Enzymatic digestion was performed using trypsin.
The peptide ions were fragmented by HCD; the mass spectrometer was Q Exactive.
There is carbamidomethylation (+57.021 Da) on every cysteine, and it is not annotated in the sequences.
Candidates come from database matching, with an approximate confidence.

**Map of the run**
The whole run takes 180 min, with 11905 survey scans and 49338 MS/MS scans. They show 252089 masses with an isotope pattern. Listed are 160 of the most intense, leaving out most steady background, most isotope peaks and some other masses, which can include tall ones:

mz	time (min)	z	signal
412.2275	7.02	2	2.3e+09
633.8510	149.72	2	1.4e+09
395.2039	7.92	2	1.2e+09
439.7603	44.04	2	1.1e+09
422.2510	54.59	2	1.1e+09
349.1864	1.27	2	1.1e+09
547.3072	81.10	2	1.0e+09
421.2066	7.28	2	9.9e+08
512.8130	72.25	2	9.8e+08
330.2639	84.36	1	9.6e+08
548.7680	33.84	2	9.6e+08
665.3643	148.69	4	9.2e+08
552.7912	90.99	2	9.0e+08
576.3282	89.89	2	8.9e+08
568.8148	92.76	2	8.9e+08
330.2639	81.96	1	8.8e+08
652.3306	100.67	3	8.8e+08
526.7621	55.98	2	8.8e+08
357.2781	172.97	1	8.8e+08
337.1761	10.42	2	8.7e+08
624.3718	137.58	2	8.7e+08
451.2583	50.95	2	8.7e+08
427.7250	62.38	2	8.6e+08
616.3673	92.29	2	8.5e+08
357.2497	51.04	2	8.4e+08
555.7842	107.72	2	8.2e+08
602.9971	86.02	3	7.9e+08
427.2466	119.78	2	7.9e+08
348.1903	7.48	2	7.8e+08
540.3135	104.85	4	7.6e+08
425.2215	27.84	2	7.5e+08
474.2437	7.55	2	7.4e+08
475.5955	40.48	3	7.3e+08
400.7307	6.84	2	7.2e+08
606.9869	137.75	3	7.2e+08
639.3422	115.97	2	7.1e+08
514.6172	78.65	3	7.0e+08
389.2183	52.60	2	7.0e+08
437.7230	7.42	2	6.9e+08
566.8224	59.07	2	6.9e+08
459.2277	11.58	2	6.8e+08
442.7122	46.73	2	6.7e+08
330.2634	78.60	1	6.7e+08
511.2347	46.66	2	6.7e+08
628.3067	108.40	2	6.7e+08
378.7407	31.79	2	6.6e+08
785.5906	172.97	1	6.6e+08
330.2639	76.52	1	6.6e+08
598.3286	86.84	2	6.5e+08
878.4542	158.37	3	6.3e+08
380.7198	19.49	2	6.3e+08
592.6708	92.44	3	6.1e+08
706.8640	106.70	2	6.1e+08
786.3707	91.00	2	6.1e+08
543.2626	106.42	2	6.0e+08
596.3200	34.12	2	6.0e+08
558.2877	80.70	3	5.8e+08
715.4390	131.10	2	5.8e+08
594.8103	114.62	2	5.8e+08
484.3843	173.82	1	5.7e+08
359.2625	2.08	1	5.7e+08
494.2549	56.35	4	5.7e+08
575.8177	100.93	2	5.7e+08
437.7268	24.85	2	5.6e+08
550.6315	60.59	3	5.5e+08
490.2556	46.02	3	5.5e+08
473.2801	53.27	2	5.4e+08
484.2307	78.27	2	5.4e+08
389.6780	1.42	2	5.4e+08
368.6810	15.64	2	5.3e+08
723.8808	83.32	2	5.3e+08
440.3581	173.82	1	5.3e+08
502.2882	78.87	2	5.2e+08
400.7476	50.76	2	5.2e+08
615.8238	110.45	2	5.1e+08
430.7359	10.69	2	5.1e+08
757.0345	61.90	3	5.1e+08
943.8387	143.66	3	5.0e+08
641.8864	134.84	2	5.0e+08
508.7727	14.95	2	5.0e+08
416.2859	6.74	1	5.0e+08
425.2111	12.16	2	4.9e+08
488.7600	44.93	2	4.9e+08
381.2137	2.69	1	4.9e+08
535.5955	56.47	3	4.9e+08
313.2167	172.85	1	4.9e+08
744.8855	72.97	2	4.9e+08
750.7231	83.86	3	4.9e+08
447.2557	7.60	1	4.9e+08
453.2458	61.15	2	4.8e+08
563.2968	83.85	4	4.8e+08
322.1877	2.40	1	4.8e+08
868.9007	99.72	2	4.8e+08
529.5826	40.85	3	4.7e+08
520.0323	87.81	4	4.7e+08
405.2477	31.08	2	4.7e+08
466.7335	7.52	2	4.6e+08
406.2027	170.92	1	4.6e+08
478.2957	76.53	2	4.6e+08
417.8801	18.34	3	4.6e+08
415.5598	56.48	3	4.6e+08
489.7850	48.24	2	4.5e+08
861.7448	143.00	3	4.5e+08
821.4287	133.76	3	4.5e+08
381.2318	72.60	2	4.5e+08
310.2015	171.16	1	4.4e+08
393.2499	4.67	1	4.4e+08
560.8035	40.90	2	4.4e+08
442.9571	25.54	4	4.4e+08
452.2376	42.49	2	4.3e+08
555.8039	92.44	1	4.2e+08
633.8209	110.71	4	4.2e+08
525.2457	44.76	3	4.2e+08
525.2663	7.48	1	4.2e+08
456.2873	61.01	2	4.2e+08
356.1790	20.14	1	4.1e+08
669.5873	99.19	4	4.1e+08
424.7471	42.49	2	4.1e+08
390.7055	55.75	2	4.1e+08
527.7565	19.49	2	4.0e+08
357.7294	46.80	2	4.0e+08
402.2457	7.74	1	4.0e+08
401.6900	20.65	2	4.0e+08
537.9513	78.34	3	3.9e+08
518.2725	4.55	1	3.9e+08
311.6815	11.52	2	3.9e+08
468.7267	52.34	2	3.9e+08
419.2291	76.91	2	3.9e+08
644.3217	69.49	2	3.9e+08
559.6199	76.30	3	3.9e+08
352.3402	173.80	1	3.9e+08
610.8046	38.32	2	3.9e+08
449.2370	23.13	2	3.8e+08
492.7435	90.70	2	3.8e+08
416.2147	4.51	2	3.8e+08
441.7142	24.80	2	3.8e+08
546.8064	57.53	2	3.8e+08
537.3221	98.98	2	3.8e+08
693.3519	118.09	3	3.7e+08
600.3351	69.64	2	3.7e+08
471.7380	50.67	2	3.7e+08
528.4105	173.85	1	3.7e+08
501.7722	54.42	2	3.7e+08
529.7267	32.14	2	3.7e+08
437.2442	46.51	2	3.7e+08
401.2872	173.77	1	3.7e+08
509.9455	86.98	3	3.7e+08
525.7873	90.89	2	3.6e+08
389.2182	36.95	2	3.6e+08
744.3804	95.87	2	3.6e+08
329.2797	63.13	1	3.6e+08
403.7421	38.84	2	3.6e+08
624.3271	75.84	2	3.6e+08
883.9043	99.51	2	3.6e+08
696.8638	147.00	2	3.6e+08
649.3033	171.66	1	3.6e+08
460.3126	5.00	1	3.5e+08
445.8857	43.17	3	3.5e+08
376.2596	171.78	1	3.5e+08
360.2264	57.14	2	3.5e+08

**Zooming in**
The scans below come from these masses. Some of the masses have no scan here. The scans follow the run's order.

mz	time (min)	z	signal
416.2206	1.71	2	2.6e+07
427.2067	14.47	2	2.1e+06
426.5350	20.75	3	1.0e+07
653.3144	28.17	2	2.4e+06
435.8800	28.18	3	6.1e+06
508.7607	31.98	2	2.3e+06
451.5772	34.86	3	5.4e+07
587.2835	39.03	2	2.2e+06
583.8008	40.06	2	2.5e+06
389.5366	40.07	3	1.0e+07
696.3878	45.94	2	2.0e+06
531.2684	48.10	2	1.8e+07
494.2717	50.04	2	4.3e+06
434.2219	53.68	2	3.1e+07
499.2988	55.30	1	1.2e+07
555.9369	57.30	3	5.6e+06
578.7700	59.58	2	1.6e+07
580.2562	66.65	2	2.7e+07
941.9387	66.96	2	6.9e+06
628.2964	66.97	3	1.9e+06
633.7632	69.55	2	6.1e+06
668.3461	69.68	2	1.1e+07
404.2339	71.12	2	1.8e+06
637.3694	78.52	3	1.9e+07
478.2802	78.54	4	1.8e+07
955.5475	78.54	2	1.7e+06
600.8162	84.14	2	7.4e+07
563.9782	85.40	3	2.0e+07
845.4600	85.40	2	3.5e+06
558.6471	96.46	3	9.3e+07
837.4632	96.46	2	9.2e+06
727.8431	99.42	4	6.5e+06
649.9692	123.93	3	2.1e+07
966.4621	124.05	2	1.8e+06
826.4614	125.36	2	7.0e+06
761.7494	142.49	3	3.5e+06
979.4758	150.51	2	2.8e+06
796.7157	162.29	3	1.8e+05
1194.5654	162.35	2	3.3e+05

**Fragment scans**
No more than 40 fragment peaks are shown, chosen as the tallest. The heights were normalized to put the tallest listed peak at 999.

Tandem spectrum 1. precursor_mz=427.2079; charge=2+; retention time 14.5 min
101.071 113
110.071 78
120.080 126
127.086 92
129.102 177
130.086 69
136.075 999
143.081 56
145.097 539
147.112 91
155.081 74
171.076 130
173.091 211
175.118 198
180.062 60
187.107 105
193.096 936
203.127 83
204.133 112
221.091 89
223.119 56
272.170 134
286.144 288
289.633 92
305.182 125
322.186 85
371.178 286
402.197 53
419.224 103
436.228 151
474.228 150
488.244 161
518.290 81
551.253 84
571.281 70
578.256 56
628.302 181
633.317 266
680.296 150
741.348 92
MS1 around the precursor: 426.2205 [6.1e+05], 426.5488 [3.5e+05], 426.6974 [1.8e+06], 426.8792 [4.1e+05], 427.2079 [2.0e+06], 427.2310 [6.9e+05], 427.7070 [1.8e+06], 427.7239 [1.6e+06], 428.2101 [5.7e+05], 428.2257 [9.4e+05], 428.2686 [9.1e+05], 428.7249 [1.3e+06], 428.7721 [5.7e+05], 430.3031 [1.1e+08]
Top hit: GYDVNTGK [firm]
Fragment assignments:
147.112 y(1)+
204.133 y(2)+
305.182 y(3)+
419.224 y(4)+
518.290 y(5)+
633.317 y(6)+
221.091 b(2)+
129.102 y(1)-H2O+
130.086 y(1)-NH3+
187.107 y(2)-NH3+
402.197 y(4)-NH3+
193.096 a(2)+
136.075 Y immonium

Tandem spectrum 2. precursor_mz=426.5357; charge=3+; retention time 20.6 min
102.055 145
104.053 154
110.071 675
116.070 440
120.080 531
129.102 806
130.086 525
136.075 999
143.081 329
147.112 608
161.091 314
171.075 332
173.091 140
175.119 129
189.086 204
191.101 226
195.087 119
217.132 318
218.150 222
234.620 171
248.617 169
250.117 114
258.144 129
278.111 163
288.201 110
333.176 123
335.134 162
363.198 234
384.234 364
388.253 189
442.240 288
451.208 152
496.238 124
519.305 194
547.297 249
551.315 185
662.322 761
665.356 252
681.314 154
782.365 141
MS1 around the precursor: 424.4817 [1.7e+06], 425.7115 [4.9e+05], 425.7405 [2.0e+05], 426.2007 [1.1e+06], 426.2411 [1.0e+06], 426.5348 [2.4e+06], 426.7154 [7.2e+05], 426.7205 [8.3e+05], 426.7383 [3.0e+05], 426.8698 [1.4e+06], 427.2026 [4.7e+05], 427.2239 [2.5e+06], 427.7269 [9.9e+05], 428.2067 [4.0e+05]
Top hit: PFGGHTANYGEK [fair]
Fragment assignments:
147.112 y(1)+
333.176 y(3)+
681.314 y(6)+
496.238 b(5)+
248.617 b(5)++
782.365 b(8)+
129.102 y(1)-H2O+
130.086 y(1)-NH3+
258.144 y(2)-H2O+
451.208 y(8)-H2O++
217.132 a(2)+
335.134 internal-NYG
102.055 E immonium
110.071 H immonium
120.080 F immonium
136.075 Y immonium

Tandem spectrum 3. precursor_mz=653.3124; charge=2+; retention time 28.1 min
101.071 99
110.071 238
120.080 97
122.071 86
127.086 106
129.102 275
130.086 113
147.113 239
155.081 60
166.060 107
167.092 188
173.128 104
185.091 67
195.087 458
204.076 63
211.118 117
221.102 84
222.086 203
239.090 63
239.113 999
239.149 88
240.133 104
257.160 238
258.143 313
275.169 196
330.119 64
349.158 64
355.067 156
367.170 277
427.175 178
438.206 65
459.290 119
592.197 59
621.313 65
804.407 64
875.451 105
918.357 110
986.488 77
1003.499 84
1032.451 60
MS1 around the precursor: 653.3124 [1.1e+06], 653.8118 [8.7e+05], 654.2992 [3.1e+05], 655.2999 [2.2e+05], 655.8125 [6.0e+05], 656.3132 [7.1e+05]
Top hit: THQAM(ox)FDAIQK [firm]
Fragment assignments:
147.113 y(1)+
275.169 y(2)+
459.290 y(4)+
239.113 b(2)+
367.170 b(3)+
438.206 b(4)+
129.102 y(1)-H2O+
130.086 y(1)-NH3+
257.160 y(2)-H2O+
258.143 y(2)-NH3+
875.451 y(8)-CH4SO+
221.102 b(2)-H2O+
349.158 b(3)-H2O+
211.118 a(2)+
621.313 parent-CH4SO++
101.071 Q immonium
110.071 H immonium
120.080 F immonium

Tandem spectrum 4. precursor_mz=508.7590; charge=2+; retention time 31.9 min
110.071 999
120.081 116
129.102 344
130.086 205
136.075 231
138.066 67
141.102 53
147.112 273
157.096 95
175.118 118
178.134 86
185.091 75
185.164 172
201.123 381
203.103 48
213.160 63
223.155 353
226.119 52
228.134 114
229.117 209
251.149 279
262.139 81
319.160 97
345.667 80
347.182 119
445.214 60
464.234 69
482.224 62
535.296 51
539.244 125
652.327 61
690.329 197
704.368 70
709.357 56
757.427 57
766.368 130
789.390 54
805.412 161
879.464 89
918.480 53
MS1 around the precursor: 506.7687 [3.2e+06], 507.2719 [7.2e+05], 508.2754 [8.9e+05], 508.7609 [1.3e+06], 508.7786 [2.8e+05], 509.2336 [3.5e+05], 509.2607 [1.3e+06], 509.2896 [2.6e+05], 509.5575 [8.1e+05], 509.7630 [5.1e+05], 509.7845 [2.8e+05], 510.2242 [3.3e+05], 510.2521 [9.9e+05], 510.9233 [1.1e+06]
Top hit: HLNLGYGDK [firm]
Fragment assignments:
147.112 y(1)+
262.139 y(2)+
319.160 y(3)+
482.224 y(4)+
539.244 y(5)+
652.327 y(6)+
766.368 y(7)+
251.149 b(2)+
535.296 b(5)+
129.102 y(1)-H2O+
130.086 y(1)-NH3+
347.182 b(3)-H2O+
223.155 a(2)+
228.134 internal-LN
110.071 H immonium
136.075 Y immonium

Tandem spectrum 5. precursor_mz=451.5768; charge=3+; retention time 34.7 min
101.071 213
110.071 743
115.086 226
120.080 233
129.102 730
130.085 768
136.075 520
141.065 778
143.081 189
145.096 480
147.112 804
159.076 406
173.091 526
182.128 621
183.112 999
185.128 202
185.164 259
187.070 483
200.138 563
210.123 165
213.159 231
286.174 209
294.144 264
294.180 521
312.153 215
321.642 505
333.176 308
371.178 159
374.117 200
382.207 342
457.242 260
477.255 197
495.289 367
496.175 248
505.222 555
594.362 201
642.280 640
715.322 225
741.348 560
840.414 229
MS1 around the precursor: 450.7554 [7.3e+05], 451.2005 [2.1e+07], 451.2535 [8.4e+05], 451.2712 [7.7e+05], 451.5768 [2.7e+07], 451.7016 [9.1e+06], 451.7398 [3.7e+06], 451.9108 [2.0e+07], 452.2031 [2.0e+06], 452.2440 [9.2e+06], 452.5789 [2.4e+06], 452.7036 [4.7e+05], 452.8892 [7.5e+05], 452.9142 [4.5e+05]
Top hit: QVTALVVHGDGEK [firm]
Fragment assignments:
147.112 y(1)+
333.176 y(3)+
505.222 y(5)+
642.280 y(6)+
321.642 y(6)++
741.348 y(7)+
371.178 y(7)++
840.414 y(8)+
477.255 y(9)++
129.102 y(1)-H2O+
130.085 y(1)-NH3+
210.123 b(2)-H2O+
312.153 b(3)-NH3+
382.207 b(4)-H2O+
495.289 b(5)-H2O+
594.362 b(6)-H2O+
101.071 a(1)+
200.138 a(2)+
145.096 internal-TA-CO
159.076 internal-GE-CO
173.091 internal-TA
185.128 internal-AL
185.164 internal-LV-CO
187.070 internal-GE
213.159 internal-LV
286.174 internal-TAL
110.071 H immonium

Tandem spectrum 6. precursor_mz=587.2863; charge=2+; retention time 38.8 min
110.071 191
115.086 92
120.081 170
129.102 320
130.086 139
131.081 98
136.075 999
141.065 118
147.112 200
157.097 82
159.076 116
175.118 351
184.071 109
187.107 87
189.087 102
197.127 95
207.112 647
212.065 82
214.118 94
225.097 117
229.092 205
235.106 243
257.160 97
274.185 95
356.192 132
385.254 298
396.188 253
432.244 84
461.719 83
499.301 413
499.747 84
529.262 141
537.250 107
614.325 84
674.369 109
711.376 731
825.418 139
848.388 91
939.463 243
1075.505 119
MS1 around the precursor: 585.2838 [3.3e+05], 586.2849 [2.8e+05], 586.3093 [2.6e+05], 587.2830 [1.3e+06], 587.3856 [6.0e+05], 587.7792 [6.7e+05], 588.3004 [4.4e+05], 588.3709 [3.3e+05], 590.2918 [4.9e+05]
Top hit: AYNNPDNPLR [firm]
Fragment assignments:
175.118 y(1)+
385.254 y(3)+
499.301 y(4)+
614.325 y(5)+
711.376 y(6)+
356.192 y(6)++
825.418 y(7)+
939.463 y(8)+
235.106 b(2)+
461.719 y(8)-NH3++
207.112 a(2)+
229.092 internal-NN
136.075 Y immonium

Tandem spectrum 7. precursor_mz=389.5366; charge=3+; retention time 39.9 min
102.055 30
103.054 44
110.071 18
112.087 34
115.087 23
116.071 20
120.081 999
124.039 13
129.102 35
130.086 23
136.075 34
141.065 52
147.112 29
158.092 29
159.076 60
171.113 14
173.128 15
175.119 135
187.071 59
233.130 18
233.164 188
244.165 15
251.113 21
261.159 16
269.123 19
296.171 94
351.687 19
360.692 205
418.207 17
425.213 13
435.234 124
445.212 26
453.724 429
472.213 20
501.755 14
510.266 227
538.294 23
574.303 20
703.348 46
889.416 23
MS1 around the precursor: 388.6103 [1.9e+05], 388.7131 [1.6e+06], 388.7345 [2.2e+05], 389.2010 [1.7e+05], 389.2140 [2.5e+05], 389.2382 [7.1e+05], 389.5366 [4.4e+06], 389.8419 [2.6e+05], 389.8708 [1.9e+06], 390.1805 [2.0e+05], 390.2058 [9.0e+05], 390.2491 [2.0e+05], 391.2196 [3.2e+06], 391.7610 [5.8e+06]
Top hit: FLGEERPYR [firm]
Fragment assignments:
175.119 y(1)+
435.234 y(3)+
296.171 y(4)++
360.692 y(5)++
425.213 y(6)++
453.724 y(7)++
510.266 y(8)++
261.159 b(2)+
158.092 y(1)-NH3+
418.207 y(3)-NH3+
574.303 y(4)-NH3+
703.348 y(5)-NH3+
351.687 y(5)-H2O++
889.416 y(7)-NH3+
445.212 y(7)-NH3++
501.755 y(8)-NH3++
233.164 a(2)+
159.076 internal-GE-CO
171.113 internal-LG
187.071 internal-GE
472.213 internal-GEER
102.055 E immonium
112.087 R-NH3 immonium
120.081 F immonium
136.075 Y immonium

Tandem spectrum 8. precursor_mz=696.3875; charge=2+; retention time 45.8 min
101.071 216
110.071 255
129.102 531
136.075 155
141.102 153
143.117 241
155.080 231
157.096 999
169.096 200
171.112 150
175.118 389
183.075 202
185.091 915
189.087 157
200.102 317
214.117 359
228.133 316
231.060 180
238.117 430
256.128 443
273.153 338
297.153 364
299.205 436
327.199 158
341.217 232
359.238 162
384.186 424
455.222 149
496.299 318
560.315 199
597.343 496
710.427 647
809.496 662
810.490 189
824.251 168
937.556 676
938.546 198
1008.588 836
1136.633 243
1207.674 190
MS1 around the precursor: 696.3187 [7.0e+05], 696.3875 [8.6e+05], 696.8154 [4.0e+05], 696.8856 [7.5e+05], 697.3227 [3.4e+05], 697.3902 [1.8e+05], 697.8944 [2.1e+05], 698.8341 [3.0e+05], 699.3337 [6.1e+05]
Top hit: SPAQAQVITHAIR [firm]
Fragment assignments:
175.118 y(1)+
359.238 y(3)+
496.299 y(4)+
597.343 y(5)+
710.427 y(6)+
809.496 y(7)+
937.556 y(8)+
1008.588 y(9)+
1207.674 y(11)+
185.091 b(2)+
256.128 b(3)+
384.186 b(4)+
455.222 b(5)+
560.315 y(10)-NH3++
238.117 b(3)-H2O+
157.096 a(2)+
228.133 a(3)+
141.102 internal-PA-CO
169.096 internal-PA
200.102 internal-AQ
297.153 internal-PAQ
341.217 internal-QVI
101.071 Q immonium
110.071 H immonium

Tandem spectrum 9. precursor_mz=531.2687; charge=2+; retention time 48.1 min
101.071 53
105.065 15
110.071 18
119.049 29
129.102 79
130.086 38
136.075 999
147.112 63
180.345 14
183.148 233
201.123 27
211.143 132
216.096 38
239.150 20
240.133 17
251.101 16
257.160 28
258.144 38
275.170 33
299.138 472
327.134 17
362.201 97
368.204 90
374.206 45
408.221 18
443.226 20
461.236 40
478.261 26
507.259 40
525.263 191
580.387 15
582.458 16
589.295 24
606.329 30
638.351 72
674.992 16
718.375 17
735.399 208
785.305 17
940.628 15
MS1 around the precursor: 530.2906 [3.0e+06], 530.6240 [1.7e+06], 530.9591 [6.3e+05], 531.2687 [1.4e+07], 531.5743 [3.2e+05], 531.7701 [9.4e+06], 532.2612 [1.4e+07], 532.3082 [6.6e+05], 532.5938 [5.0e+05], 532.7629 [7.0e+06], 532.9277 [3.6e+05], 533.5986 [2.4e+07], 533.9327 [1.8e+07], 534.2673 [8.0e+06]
Top hit: YYPLYSQK [tentative]; or YYPIYSQK [tentative]
Fragment assignments for the leading candidate:
147.112 y(1)+
275.170 y(2)+
362.201 y(3)+
525.263 y(4)+
638.351 y(5)+
735.399 y(6)+
368.204 y(6)++
327.134 b(2)+
129.102 y(1)-H2O+
130.086 y(1)-NH3+
257.160 y(2)-H2O+
258.144 y(2)-NH3+
507.259 y(4)-H2O+
718.375 y(6)-NH3+
299.138 a(2)+
183.148 internal-PL-CO
211.143 internal-PL
216.096 internal-SQ
251.101 internal-YS
374.206 internal-YPL
461.236 internal-PLYS
589.295 internal-PLYSQ
101.071 Q immonium
136.075 Y immonium

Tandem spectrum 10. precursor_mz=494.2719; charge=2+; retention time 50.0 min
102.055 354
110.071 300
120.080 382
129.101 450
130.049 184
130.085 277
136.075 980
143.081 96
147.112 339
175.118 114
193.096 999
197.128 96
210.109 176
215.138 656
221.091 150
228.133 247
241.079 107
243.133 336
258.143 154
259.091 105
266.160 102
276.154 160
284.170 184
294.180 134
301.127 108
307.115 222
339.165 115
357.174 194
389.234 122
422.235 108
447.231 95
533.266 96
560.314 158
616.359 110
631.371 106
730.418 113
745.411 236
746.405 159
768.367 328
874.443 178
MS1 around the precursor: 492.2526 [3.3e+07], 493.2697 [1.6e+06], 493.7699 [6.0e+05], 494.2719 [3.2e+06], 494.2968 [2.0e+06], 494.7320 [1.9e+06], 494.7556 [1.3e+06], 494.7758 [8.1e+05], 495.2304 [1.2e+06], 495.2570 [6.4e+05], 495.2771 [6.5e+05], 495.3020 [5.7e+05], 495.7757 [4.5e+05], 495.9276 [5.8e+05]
Top hit: IEELNLEK [good]
Fragment assignments:
147.112 y(1)+
276.154 y(2)+
389.234 y(3)+
616.359 y(5)+
745.411 y(6)+
874.443 y(7)+
243.133 b(2)+
129.101 y(1)-H2O+
130.085 y(1)-NH3+
258.143 y(2)-H2O+
215.138 a(2)+
339.165 internal-ELN-H2O
357.174 internal-ELN
102.055 E immonium

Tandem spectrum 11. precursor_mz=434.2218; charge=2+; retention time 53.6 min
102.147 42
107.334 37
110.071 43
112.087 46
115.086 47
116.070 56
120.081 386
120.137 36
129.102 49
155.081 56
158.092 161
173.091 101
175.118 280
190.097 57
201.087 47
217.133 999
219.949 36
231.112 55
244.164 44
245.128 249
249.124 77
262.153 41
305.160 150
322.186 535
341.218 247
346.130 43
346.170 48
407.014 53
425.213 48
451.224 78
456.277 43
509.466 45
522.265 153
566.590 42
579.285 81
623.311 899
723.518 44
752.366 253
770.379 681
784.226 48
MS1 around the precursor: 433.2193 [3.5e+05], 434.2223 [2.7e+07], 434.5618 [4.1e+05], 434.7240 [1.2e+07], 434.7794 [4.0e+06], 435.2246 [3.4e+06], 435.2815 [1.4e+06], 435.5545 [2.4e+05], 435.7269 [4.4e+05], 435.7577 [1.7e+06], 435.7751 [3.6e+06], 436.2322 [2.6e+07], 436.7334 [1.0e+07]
Top hit: PFTAEFR [firm]
Fragment assignments:
175.118 y(1)+
322.186 y(2)+
451.224 y(3)+
522.265 y(4)+
623.311 y(5)+
770.379 y(6)+
245.128 b(2)+
346.170 b(3)+
158.092 y(1)-NH3+
305.160 y(2)-NH3+
752.366 y(6)-H2O+
217.133 a(2)+
425.213 parent-H2O++
155.081 internal-TA-H2O
173.091 internal-TA
201.087 internal-AE
231.112 internal-FT-H2O
249.124 internal-FT
112.087 R-NH3 immonium
120.081 F immonium

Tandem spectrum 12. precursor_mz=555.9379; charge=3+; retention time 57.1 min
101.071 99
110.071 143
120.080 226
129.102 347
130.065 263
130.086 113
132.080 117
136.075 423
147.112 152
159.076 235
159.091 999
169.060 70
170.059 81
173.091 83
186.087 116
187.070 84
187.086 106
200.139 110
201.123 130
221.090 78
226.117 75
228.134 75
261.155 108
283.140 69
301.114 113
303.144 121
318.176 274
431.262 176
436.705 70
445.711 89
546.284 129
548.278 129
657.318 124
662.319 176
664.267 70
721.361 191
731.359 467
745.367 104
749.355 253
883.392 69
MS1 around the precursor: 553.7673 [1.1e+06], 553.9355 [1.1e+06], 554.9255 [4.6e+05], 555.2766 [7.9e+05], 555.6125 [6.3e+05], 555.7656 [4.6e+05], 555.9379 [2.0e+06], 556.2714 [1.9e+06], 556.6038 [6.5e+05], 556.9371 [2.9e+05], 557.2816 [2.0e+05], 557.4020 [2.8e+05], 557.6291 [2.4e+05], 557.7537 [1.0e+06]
Top hit: unassigned

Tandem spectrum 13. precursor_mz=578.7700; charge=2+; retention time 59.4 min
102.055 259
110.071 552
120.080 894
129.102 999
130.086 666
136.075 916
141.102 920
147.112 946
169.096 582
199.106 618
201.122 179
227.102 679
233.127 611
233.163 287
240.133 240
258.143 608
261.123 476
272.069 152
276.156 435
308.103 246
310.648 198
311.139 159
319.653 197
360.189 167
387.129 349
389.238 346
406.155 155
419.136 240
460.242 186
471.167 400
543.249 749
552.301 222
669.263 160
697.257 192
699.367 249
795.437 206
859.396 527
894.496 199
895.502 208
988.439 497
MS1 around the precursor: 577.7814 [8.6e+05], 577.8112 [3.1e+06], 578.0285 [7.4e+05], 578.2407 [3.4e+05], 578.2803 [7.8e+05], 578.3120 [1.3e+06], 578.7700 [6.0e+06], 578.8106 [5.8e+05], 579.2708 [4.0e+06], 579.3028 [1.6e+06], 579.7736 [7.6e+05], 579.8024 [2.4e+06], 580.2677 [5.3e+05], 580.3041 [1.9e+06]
Top hit: APECFYIEK [firm]
Fragment assignments:
147.112 y(1)+
276.156 y(2)+
389.238 y(3)+
552.301 y(4)+
699.367 y(5)+
859.396 y(6)+
988.439 y(7)+
543.249 y(8)++
169.096 b(2)+
129.102 y(1)-H2O+
130.086 y(1)-NH3+
258.143 y(2)-H2O+
141.102 a(2)+
199.106 internal-PE-CO
227.102 internal-PE
308.103 internal-CF
311.139 internal-FY
387.129 internal-PEC
471.167 internal-CFY
697.257 internal-PECFY
102.055 E immonium
120.080 F immonium
136.075 Y immonium

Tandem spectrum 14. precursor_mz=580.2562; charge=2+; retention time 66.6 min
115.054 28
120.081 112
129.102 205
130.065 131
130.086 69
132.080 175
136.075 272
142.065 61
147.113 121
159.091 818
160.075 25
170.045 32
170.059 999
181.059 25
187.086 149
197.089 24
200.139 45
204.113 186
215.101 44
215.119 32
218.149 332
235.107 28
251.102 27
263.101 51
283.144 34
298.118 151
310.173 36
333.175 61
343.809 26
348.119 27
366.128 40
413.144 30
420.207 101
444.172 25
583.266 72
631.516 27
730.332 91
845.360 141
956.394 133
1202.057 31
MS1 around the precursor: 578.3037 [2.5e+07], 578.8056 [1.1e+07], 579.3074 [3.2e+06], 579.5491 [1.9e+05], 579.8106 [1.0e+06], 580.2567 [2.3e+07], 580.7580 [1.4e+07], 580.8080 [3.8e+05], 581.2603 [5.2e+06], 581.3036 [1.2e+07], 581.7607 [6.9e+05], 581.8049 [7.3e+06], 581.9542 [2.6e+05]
Top hit: WQDFYSDAK [firm]
Fragment assignments:
147.113 y(1)+
218.149 y(2)+
333.175 y(3)+
420.207 y(4)+
583.266 y(5)+
730.332 y(6)+
845.360 y(7)+
129.102 y(1)-H2O+
130.086 y(1)-NH3+
200.139 y(2)-H2O+
956.394 y(8)-NH3+
298.118 b(2)-NH3+
413.144 b(3)-NH3+
235.107 internal-DF-CO
251.102 internal-YS
263.101 internal-DF
348.119 internal-YSD-H2O
366.128 internal-YSD
120.081 F immonium
136.075 Y immonium
159.091 W immonium

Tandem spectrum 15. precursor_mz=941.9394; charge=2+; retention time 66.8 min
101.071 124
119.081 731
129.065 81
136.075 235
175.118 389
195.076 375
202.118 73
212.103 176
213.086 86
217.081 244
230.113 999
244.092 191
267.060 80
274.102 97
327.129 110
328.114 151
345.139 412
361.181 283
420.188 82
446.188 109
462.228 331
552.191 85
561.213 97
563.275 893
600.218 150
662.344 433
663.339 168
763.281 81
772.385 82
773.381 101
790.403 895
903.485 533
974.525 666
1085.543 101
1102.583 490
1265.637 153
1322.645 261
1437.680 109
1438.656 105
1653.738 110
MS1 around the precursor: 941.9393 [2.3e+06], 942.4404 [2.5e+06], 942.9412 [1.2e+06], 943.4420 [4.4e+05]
Top hit: TQDTDGYQAIQVTTGER [firm]
Fragment assignments:
175.118 y(1)+
361.181 y(3)+
462.228 y(4)+
563.275 y(5)+
662.344 y(6)+
790.403 y(7)+
903.485 y(8)+
974.525 y(9)+
1102.583 y(10)+
1265.637 y(11)+
1437.680 y(13)+
230.113 b(2)+
345.139 b(3)+
446.188 b(4)+
561.213 b(5)+
772.385 y(7)-H2O+
773.381 y(7)-NH3+
212.103 b(2)-H2O+
213.086 b(2)-NH3+
327.129 b(3)-H2O+
328.114 b(3)-NH3+
600.218 b(6)-H2O+
763.281 b(7)-H2O+
202.118 a(2)+
217.081 internal-DT
244.092 internal-QD
274.102 internal-TDG
420.188 internal-GYQA
101.071 Q immonium
136.075 Y immonium

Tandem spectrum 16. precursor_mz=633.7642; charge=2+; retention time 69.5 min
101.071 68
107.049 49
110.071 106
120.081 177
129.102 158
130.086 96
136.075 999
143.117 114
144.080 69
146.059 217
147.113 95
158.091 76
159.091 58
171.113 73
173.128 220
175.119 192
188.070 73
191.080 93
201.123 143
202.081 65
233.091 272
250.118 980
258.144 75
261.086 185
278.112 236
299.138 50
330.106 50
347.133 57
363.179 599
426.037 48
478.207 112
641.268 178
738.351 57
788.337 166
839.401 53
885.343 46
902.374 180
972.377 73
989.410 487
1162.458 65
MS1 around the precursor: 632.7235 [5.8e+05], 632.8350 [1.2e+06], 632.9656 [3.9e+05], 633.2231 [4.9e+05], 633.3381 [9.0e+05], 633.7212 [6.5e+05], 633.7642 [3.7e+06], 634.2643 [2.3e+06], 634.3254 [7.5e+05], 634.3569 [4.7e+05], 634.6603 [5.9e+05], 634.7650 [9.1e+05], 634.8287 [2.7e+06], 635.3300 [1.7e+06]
Top hit: NYSNFYDGMR [firm]
Fragment assignments:
175.119 y(1)+
363.179 y(3)+
478.207 y(4)+
641.268 y(5)+
788.337 y(6)+
902.374 y(7)+
989.410 y(8)+
278.112 b(2)+
158.091 y(1)-NH3+
972.377 y(8)-NH3+
261.086 b(2)-NH3+
347.133 b(3)-H2O+
250.118 a(2)+
202.081 internal-SN
120.081 F immonium
136.075 Y immonium

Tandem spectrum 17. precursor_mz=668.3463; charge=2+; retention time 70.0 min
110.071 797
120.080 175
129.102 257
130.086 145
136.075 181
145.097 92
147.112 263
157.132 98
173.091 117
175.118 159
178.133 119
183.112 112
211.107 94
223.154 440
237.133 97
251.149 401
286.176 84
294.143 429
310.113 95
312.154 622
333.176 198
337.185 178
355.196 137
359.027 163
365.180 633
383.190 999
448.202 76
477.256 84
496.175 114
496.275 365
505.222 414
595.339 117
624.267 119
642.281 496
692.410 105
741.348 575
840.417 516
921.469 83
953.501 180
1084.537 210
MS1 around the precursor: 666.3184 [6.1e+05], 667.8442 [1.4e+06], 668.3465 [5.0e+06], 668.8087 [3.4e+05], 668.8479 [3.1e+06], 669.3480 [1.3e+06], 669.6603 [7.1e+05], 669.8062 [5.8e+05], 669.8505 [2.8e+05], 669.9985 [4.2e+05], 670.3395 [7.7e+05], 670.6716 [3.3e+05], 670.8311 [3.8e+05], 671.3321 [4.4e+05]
Compared with scan 5, this peptide measures about 17.03 Da lighter. Recurring here: scan 5's y(1)+, y(3)+, y(5)+, y(6)+, y(7)+, y(8)+ and y(9)++.
Top hit: (pyro)-QVTALVVHGDGEK [firm]
Fragment assignments:
147.112 y(1)+
333.176 y(3)+
448.202 y(4)+
505.222 y(5)+
642.281 y(6)+
741.348 y(7)+
840.417 y(8)+
953.501 y(9)+
477.256 y(9)++
211.107 b(2)+
312.154 b(3)+
383.190 b(4)+
496.275 b(5)+
595.339 b(6)+
129.102 y(1)-H2O+
130.086 y(1)-NH3+
624.267 y(6)-H2O+
294.143 b(3)-H2O+
365.180 b(4)-H2O+
183.112 a(2)+
355.196 a(4)+
145.097 internal-TA-CO
173.091 internal-TA
237.133 internal-VH
286.176 internal-TAL
310.113 internal-HGD
110.071 H immonium

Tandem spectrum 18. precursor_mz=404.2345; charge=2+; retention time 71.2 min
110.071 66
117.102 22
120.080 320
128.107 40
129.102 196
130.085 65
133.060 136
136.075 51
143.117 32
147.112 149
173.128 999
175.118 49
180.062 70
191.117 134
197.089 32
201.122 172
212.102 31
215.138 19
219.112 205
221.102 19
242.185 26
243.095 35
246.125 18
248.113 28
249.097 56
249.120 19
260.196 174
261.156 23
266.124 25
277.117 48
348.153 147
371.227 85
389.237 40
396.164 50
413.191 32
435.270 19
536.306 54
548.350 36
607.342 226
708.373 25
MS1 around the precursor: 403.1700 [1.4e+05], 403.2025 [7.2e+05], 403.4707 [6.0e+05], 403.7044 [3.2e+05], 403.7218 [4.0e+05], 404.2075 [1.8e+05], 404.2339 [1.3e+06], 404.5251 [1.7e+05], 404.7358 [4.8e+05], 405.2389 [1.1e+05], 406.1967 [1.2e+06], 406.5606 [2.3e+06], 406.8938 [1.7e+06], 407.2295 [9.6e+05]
Top hit: SLAFELK [good]
Fragment assignments:
147.112 y(1)+
260.196 y(2)+
389.237 y(3)+
536.306 y(4)+
607.342 y(5)+
201.122 b(2)+
129.102 y(1)-H2O+
130.085 y(1)-NH3+
242.185 y(2)-H2O+
371.227 y(3)-H2O+
173.128 a(2)+
191.117 internal-AF-CO
219.112 internal-AF
249.120 internal-FE-CO
277.117 internal-FE
348.153 internal-AFE
120.080 F immonium

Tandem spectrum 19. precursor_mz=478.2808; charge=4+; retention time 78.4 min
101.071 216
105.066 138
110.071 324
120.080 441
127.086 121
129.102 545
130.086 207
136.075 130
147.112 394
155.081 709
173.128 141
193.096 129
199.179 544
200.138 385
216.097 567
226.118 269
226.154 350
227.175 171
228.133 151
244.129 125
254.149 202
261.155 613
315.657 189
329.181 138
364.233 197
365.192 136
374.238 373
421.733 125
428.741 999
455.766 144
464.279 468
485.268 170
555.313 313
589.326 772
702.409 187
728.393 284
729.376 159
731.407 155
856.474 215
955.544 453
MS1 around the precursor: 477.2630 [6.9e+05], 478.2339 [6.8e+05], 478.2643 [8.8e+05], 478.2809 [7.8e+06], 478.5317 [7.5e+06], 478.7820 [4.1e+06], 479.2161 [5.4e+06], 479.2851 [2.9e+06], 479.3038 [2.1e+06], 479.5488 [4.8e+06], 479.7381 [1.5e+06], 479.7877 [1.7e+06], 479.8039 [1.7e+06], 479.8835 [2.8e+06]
Top hit: LLHIHQNVPGVLSQINK [firm]
Fragment assignments:
147.112 y(1)+
261.155 y(2)+
374.238 y(3)+
589.326 y(5)+
702.409 y(6)+
421.733 y(15)++++
227.175 b(2)+
364.233 b(3)+
856.474 b(7)+
428.741 b(7)++
955.544 b(8)+
555.313 b(10)++
129.102 y(1)-H2O+
130.086 y(1)-NH3+
244.129 y(2)-NH3+
485.268 y(4)-NH3+
199.179 a(2)+
127.086 internal-PG-CO
155.081 internal-PG
200.138 internal-IN-CO
216.097 internal-SQ
228.133 internal-IN
254.149 internal-VPG
329.181 internal-LSQ
101.071 Q immonium
110.071 H immonium

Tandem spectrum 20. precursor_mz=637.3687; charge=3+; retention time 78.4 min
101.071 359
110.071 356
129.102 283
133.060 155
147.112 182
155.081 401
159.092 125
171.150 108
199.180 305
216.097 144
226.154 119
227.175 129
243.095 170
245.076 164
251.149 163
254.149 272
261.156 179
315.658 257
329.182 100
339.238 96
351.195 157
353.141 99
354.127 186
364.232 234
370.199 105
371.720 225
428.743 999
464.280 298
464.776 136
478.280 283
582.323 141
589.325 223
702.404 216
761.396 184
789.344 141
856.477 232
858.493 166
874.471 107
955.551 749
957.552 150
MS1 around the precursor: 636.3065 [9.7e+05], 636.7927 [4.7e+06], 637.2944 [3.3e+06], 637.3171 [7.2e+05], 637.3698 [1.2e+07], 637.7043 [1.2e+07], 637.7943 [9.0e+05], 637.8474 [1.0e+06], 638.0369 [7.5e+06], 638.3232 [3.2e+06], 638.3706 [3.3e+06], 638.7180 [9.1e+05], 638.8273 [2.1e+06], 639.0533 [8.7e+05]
Same neutral mass as scan 19, in a different charge state and at about the same time. Recurring here: that scan's b(3)+, b(7)+, b(7)++, b(8)+, y(1)+, y(2)+, y(5)+ and y(6)+.
Top hit: LLHIHQNVPGVLSQINK [firm]
Fragment assignments:
147.112 y(1)+
261.156 y(2)+
589.325 y(5)+
702.404 y(6)+
858.493 y(8)+
227.175 b(2)+
364.232 b(3)+
371.720 b(6)++
856.477 b(7)+
428.743 b(7)++
955.551 b(8)+
478.280 b(8)++
129.102 y(1)-H2O+
199.180 a(2)+
155.081 internal-PG
216.097 internal-SQ
251.149 internal-LH
254.149 internal-VPG
329.182 internal-LSQ
582.323 internal-PGVLSQ
101.071 Q immonium
110.071 H immonium

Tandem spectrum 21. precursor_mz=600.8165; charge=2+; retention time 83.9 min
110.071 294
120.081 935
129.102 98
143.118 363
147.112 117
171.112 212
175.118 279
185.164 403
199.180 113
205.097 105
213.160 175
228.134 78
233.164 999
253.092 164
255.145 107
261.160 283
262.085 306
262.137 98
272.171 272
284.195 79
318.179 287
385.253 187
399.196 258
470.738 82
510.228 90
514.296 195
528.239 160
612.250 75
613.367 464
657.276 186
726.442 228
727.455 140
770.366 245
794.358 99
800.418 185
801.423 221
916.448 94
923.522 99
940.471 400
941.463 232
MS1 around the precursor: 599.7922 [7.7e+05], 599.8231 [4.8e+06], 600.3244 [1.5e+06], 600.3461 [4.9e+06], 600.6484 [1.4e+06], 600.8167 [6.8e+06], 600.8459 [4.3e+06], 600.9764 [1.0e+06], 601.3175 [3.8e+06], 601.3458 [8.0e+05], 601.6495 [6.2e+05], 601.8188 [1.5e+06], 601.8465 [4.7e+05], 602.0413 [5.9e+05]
Top hit: no reliable match

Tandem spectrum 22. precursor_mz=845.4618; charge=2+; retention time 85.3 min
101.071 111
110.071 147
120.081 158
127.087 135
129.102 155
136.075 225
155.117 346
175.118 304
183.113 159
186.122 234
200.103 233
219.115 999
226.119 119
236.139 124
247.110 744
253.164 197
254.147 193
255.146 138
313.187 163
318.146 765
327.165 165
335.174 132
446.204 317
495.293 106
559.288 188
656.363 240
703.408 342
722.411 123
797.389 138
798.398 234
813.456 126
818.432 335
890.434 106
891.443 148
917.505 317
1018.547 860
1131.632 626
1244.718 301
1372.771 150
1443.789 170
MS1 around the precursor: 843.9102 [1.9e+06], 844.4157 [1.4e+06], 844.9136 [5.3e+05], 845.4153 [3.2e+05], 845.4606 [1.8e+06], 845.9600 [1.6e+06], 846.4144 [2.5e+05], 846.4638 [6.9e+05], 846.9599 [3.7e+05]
Top hit: M(ox)VAQLLTVDETLGKR [firm]
Fragment assignments:
175.118 y(1)+
703.408 y(6)+
818.432 y(7)+
917.505 y(8)+
1018.547 y(9)+
1131.632 y(10)+
1244.718 y(11)+
1372.771 y(12)+
722.411 y(13)++
247.110 b(2)+
318.146 b(3)+
446.204 b(4)+
559.288 b(5)+
183.113 b(2)-CH4SO+
254.147 b(3)-CH4SO+
495.293 b(5)-CH4SO+
219.115 a(2)+
813.456 parent-CH4SO++
186.122 internal-GK
200.103 internal-AQ
313.187 internal-AQL
101.071 Q immonium

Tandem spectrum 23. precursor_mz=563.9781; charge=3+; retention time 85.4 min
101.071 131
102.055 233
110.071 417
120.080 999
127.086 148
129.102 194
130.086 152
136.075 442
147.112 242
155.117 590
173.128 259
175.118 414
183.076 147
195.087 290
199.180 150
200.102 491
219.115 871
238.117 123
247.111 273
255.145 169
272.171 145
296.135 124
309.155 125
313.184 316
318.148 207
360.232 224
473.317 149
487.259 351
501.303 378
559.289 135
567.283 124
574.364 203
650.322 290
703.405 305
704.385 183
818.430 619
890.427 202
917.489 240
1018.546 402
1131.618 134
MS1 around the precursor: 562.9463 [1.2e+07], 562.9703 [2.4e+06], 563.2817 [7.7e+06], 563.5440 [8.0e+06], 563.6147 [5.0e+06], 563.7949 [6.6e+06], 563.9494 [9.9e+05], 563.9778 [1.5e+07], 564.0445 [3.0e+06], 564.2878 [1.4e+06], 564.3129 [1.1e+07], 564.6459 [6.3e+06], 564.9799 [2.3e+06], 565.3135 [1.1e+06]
Same neutral mass as scan 22, at another charge and at about the same time. The peaks in common include that scan's b(3)+, b(5)+, y(1)+, y(6)+, y(7)+, y(8)+, y(9)+ and y(10)+.
Top hit: M(ox)VAQLLTVDETLGKR [firm]
Fragment assignments:
175.118 y(1)+
360.232 y(3)+
473.317 y(4)+
574.364 y(5)+
703.405 y(6)+
818.430 y(7)+
917.489 y(8)+
1018.546 y(9)+
1131.618 y(10)+
247.111 b(2)+
318.148 b(3)+
559.289 b(5)+
219.115 a(2)+
313.184 internal-AQL
101.071 Q immonium
102.055 E immonium

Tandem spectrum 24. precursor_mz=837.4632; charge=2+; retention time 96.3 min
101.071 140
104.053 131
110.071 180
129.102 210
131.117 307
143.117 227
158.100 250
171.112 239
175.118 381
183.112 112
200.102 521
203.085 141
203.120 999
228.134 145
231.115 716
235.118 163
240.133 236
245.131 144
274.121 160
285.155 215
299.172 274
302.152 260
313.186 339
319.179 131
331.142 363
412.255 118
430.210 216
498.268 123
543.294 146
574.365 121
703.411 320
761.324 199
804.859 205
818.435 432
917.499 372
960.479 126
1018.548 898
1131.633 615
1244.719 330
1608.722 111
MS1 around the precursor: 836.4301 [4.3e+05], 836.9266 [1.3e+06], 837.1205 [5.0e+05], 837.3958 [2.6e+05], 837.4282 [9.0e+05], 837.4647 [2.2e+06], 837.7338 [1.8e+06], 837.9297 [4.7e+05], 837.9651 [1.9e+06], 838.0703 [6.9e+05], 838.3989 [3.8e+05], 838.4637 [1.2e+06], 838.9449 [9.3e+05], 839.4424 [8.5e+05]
Against scan 22, the neutral mass is about 16.00 Da lighter. The peaks in common include scan 22's y(1)+, y(6)+, y(7)+, y(8)+, y(9)+, y(10)+ and y(11)+. Shifted by that mass: scan 22's b(2)+ to 231.115, b(3)+ to 302.152, b(4)+ to 430.210, b(5)+ to 543.294.
Top hit: MVAQLLTVDETLGKR [firm]
Fragment assignments:
175.118 y(1)+
574.365 y(5)+
703.411 y(6)+
818.435 y(7)+
917.499 y(8)+
1018.548 y(9)+
1131.633 y(10)+
1244.719 y(11)+
231.115 b(2)+
302.152 b(3)+
430.210 b(4)+
543.294 b(5)+
203.120 a(2)+
143.117 internal-VA-CO
171.112 internal-VA
200.102 internal-AQ
299.172 internal-VAQ
313.186 internal-AQL
412.255 internal-VAQL
101.071 Q immonium
104.053 M immonium

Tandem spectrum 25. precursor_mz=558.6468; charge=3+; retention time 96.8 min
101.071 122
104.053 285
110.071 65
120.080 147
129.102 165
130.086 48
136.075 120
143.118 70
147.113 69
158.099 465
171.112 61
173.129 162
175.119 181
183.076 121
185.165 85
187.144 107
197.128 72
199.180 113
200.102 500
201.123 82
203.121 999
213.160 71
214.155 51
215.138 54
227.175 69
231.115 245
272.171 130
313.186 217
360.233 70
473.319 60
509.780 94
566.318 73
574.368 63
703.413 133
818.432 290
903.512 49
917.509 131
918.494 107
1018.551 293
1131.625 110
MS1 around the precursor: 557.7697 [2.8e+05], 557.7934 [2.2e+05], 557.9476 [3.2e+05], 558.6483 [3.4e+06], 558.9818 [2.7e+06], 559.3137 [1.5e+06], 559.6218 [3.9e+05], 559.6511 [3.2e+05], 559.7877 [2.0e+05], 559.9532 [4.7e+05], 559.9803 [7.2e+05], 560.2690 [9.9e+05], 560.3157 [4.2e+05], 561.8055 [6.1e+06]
The same neutral mass as scan 24, at another charge and at about the same time. The peaks in common include scan 24's b(2)+, y(1)+, y(5)+, y(6)+, y(7)+, y(8)+, y(9)+ and y(10)+.
Top hit: MVAQLLTVDETLGKR [firm]
Fragment assignments:
175.119 y(1)+
360.233 y(3)+
473.319 y(4)+
574.368 y(5)+
703.413 y(6)+
818.432 y(7)+
917.509 y(8)+
1018.551 y(9)+
509.780 y(9)++
1131.625 y(10)+
566.318 y(10)++
231.115 b(2)+
203.121 a(2)+
143.118 internal-VA-CO
171.112 internal-VA
173.129 internal-TV-CO
187.144 internal-LT-CO
197.128 internal-LT-H2O
199.180 internal-LL-CO
200.102 internal-AQ
201.123 internal-TV
215.138 internal-LT
227.175 internal-LL
313.186 internal-AQL
101.071 Q immonium
104.053 M immonium

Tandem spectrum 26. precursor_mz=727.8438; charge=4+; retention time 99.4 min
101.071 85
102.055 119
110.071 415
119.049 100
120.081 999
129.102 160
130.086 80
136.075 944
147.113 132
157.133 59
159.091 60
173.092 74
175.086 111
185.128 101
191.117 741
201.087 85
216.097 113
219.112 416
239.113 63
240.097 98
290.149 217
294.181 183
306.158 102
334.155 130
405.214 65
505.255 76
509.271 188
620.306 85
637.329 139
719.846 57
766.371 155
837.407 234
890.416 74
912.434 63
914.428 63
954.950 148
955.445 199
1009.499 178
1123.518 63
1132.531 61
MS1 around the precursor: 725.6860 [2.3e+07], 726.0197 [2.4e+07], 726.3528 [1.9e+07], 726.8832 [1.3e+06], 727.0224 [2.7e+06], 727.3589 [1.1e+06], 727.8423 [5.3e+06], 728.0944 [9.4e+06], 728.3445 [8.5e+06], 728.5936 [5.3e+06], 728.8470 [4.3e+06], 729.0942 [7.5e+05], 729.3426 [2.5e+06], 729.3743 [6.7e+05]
Top hit: AFALVTHDYNPAHLDNEYAEQSQFK [good]
Fragment assignments:
147.113 y(1)+
294.181 y(2)+
509.271 y(4)+
637.329 y(5)+
766.371 y(6)+
837.407 y(7)+
219.112 b(2)+
290.149 b(3)+
1132.531 b(10)+
890.416 b(16)++
954.950 b(17)++
129.102 y(1)-H2O+
130.086 y(1)-NH3+
405.214 y(3)-NH3+
620.306 y(5)-NH3+
191.117 a(2)+
157.133 internal-AL-CO
173.092 internal-AE-CO
185.128 internal-AL
201.087 internal-AE
216.097 internal-QS
239.113 internal-TH
306.158 internal-PAH
101.071 Q immonium
102.055 E immonium
110.071 H immonium
120.081 F immonium
136.075 Y immonium
955.445 b(17)++ M+1

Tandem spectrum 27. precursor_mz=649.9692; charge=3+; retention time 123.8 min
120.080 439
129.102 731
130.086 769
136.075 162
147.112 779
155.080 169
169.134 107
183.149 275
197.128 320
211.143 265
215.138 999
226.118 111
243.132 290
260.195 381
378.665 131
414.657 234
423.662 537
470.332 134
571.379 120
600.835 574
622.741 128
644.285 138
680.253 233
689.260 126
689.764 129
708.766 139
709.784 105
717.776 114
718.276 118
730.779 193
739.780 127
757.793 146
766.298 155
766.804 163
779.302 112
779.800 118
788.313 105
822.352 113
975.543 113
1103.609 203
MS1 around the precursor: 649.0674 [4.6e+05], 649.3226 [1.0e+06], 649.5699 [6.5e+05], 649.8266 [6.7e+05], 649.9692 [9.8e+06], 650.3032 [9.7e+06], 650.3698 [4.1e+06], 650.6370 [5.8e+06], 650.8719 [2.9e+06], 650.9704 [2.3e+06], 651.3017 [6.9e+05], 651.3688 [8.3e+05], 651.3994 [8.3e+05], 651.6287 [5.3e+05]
Top hit: ELLSSYDFPGDDTPIIK, carrying a calcium ion in place of two protons (+37.947 Da) at an undetermined site [tentative]
Fragment assignments:
147.112 y(1)+
260.195 y(2)+
470.332 y(4)+
571.379 y(5)+
243.132 b(2)+
129.102 y(1)-H2O+
130.086 y(1)-NH3+
215.138 a(2)+
644.285 parent-NH3+++
155.080 internal-PG
183.149 internal-PI-CO
211.143 internal-PI
120.080 F immonium
136.075 Y immonium

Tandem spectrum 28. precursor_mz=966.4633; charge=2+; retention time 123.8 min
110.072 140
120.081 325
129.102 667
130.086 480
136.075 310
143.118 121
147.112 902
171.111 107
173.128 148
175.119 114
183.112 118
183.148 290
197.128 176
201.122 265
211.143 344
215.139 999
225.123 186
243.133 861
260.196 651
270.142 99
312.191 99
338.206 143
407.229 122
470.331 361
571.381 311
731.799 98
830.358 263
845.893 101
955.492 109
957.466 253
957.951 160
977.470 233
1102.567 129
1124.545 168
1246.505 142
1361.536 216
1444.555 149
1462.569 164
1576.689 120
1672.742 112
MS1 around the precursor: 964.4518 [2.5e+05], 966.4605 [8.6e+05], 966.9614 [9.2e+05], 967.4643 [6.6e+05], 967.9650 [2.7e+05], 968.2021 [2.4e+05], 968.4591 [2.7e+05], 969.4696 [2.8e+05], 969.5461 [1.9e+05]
Top hit: ELLSSYDFPGDDTPIIK, carrying a sodium ion in place of a proton (+21.982 Da) at an undetermined site [good]
Fragment assignments:
147.112 y(1)+
260.196 y(2)+
470.331 y(4)+
571.381 y(5)+
955.492 y(9)+
1102.567 y(10)+
1576.689 y(14)+
243.133 b(2)+
830.358 b(7)+
1246.505 b(11)+
1361.536 b(12)+
1672.742 b(15)+
129.102 y(1)-H2O+
130.086 y(1)-NH3+
225.123 b(2)-H2O+
338.206 b(3)-H2O+
215.139 a(2)+
957.466 parent-H2O++
957.951 parent-NH3++
173.128 internal-LS-CO
183.112 internal-LS-H2O
183.148 internal-PI-CO
201.122 internal-LS
211.143 internal-PI
312.191 internal-TPI
120.081 F immonium
136.075 Y immonium

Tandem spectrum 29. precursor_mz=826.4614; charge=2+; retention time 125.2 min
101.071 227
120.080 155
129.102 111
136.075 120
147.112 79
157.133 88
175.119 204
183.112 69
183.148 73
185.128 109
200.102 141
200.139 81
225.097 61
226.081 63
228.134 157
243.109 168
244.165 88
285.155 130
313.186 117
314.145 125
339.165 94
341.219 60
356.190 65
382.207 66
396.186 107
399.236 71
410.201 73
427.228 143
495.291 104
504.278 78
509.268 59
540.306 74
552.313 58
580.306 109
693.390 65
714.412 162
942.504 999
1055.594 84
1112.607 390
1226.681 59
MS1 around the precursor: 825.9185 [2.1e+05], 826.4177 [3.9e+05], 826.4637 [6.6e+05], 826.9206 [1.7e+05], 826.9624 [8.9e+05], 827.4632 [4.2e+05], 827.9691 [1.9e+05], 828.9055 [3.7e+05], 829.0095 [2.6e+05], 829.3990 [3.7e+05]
Top hit: IAQNLGLPMPISLER [firm]
Fragment assignments:
175.119 y(1)+
504.278 y(4)+
714.412 y(6)+
942.504 y(8)+
1055.594 y(9)+
1112.607 y(10)+
185.128 b(2)+
313.186 b(3)+
427.228 b(4)+
399.236 y(3)-H2O+
410.201 b(4)-NH3+
580.306 b(6)-NH3+
693.390 b(7)-NH3+
157.133 a(2)+
200.102 internal-AQ
200.139 internal-NL-CO
228.134 internal-NL
243.109 internal-QN
285.155 internal-NLG
314.145 internal-AQN
356.190 internal-QNL
101.071 Q immonium

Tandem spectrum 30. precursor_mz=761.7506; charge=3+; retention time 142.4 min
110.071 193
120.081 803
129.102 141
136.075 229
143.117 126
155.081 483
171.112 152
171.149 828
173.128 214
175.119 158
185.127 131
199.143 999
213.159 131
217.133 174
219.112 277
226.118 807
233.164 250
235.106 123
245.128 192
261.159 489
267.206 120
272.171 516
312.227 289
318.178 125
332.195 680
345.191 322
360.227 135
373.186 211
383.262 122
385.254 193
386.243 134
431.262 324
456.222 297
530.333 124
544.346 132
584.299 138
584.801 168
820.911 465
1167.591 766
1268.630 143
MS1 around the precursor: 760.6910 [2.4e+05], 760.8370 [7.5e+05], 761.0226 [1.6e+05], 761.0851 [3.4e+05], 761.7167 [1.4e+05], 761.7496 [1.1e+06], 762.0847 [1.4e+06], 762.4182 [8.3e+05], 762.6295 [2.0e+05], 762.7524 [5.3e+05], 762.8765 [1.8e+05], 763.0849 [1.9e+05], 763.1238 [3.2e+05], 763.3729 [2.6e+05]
Top hit: VVLFALPGAFTPTCSSLHLPR [good]
Fragment assignments:
175.119 y(1)+
272.171 y(2)+
385.254 y(3)+
1167.591 y(10)+
584.299 y(10)++
1268.630 y(11)+
820.911 y(15)++
199.143 b(2)+
312.227 b(3)+
530.333 b(5)+
171.149 a(2)+
155.081 internal-PG
185.127 internal-AL
213.159 internal-VL
219.112 internal-FA
226.118 internal-PGA
233.164 internal-LF-CO
261.159 internal-LF
332.195 internal-LFA
360.227 internal-VLF
373.186 internal-PGAF
431.262 internal-VLFA
110.071 H immonium
120.081 F immonium
584.801 y(10)++ M+1

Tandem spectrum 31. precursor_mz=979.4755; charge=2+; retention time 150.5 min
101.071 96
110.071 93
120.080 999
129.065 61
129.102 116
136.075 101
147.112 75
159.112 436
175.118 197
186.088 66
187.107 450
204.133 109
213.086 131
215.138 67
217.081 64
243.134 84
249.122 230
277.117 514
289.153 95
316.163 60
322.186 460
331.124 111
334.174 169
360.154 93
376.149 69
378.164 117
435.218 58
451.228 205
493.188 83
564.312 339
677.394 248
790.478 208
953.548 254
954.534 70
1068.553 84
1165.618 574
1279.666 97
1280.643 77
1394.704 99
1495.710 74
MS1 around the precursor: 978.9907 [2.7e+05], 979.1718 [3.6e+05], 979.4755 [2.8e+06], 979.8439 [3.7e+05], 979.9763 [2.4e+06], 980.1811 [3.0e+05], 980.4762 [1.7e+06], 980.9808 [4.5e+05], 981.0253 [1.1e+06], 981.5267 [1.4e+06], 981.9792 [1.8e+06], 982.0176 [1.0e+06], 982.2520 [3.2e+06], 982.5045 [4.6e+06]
Top hit: SVFETDNPDYLILEFR [firm]
Fragment assignments:
175.118 y(1)+
322.186 y(2)+
451.228 y(3)+
564.312 y(4)+
677.394 y(5)+
790.478 y(6)+
953.548 y(7)+
1165.618 y(9)+
1279.666 y(10)+
187.107 b(2)+
334.174 b(3)+
316.163 b(3)-H2O+
159.112 a(2)+
213.086 internal-PD
215.138 internal-LE-CO
217.081 internal-TD
243.134 internal-LE
249.122 internal-FE-CO
277.117 internal-FE
331.124 internal-TDN
360.154 internal-FET-H2O
376.149 internal-PDY
378.164 internal-FET
493.188 internal-FETD
120.080 F immonium
136.075 Y immonium

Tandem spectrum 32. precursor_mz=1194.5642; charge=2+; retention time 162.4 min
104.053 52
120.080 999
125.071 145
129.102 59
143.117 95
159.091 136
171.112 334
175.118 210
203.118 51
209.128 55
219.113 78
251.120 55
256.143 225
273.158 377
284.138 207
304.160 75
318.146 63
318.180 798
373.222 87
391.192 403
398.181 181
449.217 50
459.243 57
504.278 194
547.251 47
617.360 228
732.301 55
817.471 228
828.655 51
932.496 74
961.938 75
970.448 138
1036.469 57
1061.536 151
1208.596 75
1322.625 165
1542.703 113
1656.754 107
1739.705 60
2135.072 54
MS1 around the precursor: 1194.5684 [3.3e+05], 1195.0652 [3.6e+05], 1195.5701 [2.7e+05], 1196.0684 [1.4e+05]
Top hit: VAFMPWNGYNFEDSILLSER [firm]
Fragment assignments:
175.118 y(1)+
304.160 y(2)+
391.192 y(3)+
504.278 y(4)+
617.360 y(5)+
817.471 y(7)+
932.496 y(8)+
1061.536 y(9)+
1208.596 y(10)+
1322.625 y(11)+
1542.703 y(13)+
1656.754 y(14)+
970.448 y(16)++
171.112 b(2)+
318.180 b(3)+
449.217 b(4)+
961.938 y(16)-NH3++
143.117 a(2)+
219.113 internal-AF
256.143 internal-PW-CO
284.138 internal-PW
398.181 internal-PWN
732.301 internal-PWNGYN
104.053 M immonium
120.080 F immonium
159.091 W immonium

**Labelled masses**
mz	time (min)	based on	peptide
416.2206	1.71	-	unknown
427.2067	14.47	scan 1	GYDVNTGK
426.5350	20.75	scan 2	PFGGHTANYGEK (uncertain)
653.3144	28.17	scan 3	THQAM(ox)FDAIQK
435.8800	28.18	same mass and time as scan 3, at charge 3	THQAM(ox)FDAIQK
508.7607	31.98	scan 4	HLNLGYGDK
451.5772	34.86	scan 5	QVTALVVHGDGEK
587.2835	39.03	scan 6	AYNNPDNPLR
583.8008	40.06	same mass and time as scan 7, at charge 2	FLGEERPYR
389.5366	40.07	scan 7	FLGEERPYR
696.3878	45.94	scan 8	SPAQAQVITHAIR
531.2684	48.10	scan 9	YYPLYSQK (I or L uncertain)
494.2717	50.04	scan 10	IEELNLEK
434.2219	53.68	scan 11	PFTAEFR
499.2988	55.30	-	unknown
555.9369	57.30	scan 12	unknown
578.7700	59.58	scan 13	APECFYIEK
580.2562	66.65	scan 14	WQDFYSDAK
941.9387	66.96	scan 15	TQDTDGYQAIQVTTGER
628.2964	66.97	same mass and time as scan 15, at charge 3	TQDTDGYQAIQVTTGER
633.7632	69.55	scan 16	NYSNFYDGMR
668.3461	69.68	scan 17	(pyro)-QVTALVVHGDGEK
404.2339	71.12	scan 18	SLAFELK
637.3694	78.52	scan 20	LLHIHQNVPGVLSQINK
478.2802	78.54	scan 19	LLHIHQNVPGVLSQINK
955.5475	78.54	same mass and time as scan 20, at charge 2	LLHIHQNVPGVLSQINK
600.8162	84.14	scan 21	unknown
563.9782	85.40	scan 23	M(ox)VAQLLTVDETLGKR
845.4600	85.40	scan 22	M(ox)VAQLLTVDETLGKR
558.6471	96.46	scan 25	MVAQLLTVDETLGKR
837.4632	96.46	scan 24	MVAQLLTVDETLGKR
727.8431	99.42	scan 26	AFALVTHDYNPAHLDNEYAEQSQFK
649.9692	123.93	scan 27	ELLSSYDFPGDDTPIIK and a calcium ion in place of two protons (+37.947 Da), position not fixed by the fragments (only a guess)
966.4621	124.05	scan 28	ELLSSYDFPGDDTPIIK + a sodium ion in place of a proton (+21.982 Da) (site open)
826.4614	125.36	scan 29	IAQNLGLPMPISLER
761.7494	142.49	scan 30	VVLFALPGAFTPTCSSLHLPR
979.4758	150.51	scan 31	SVFETDNPDYLILEFR
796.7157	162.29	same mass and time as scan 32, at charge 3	VAFMPWNGYNFEDSILLSER
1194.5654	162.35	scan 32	VAFMPWNGYNFEDSILLSER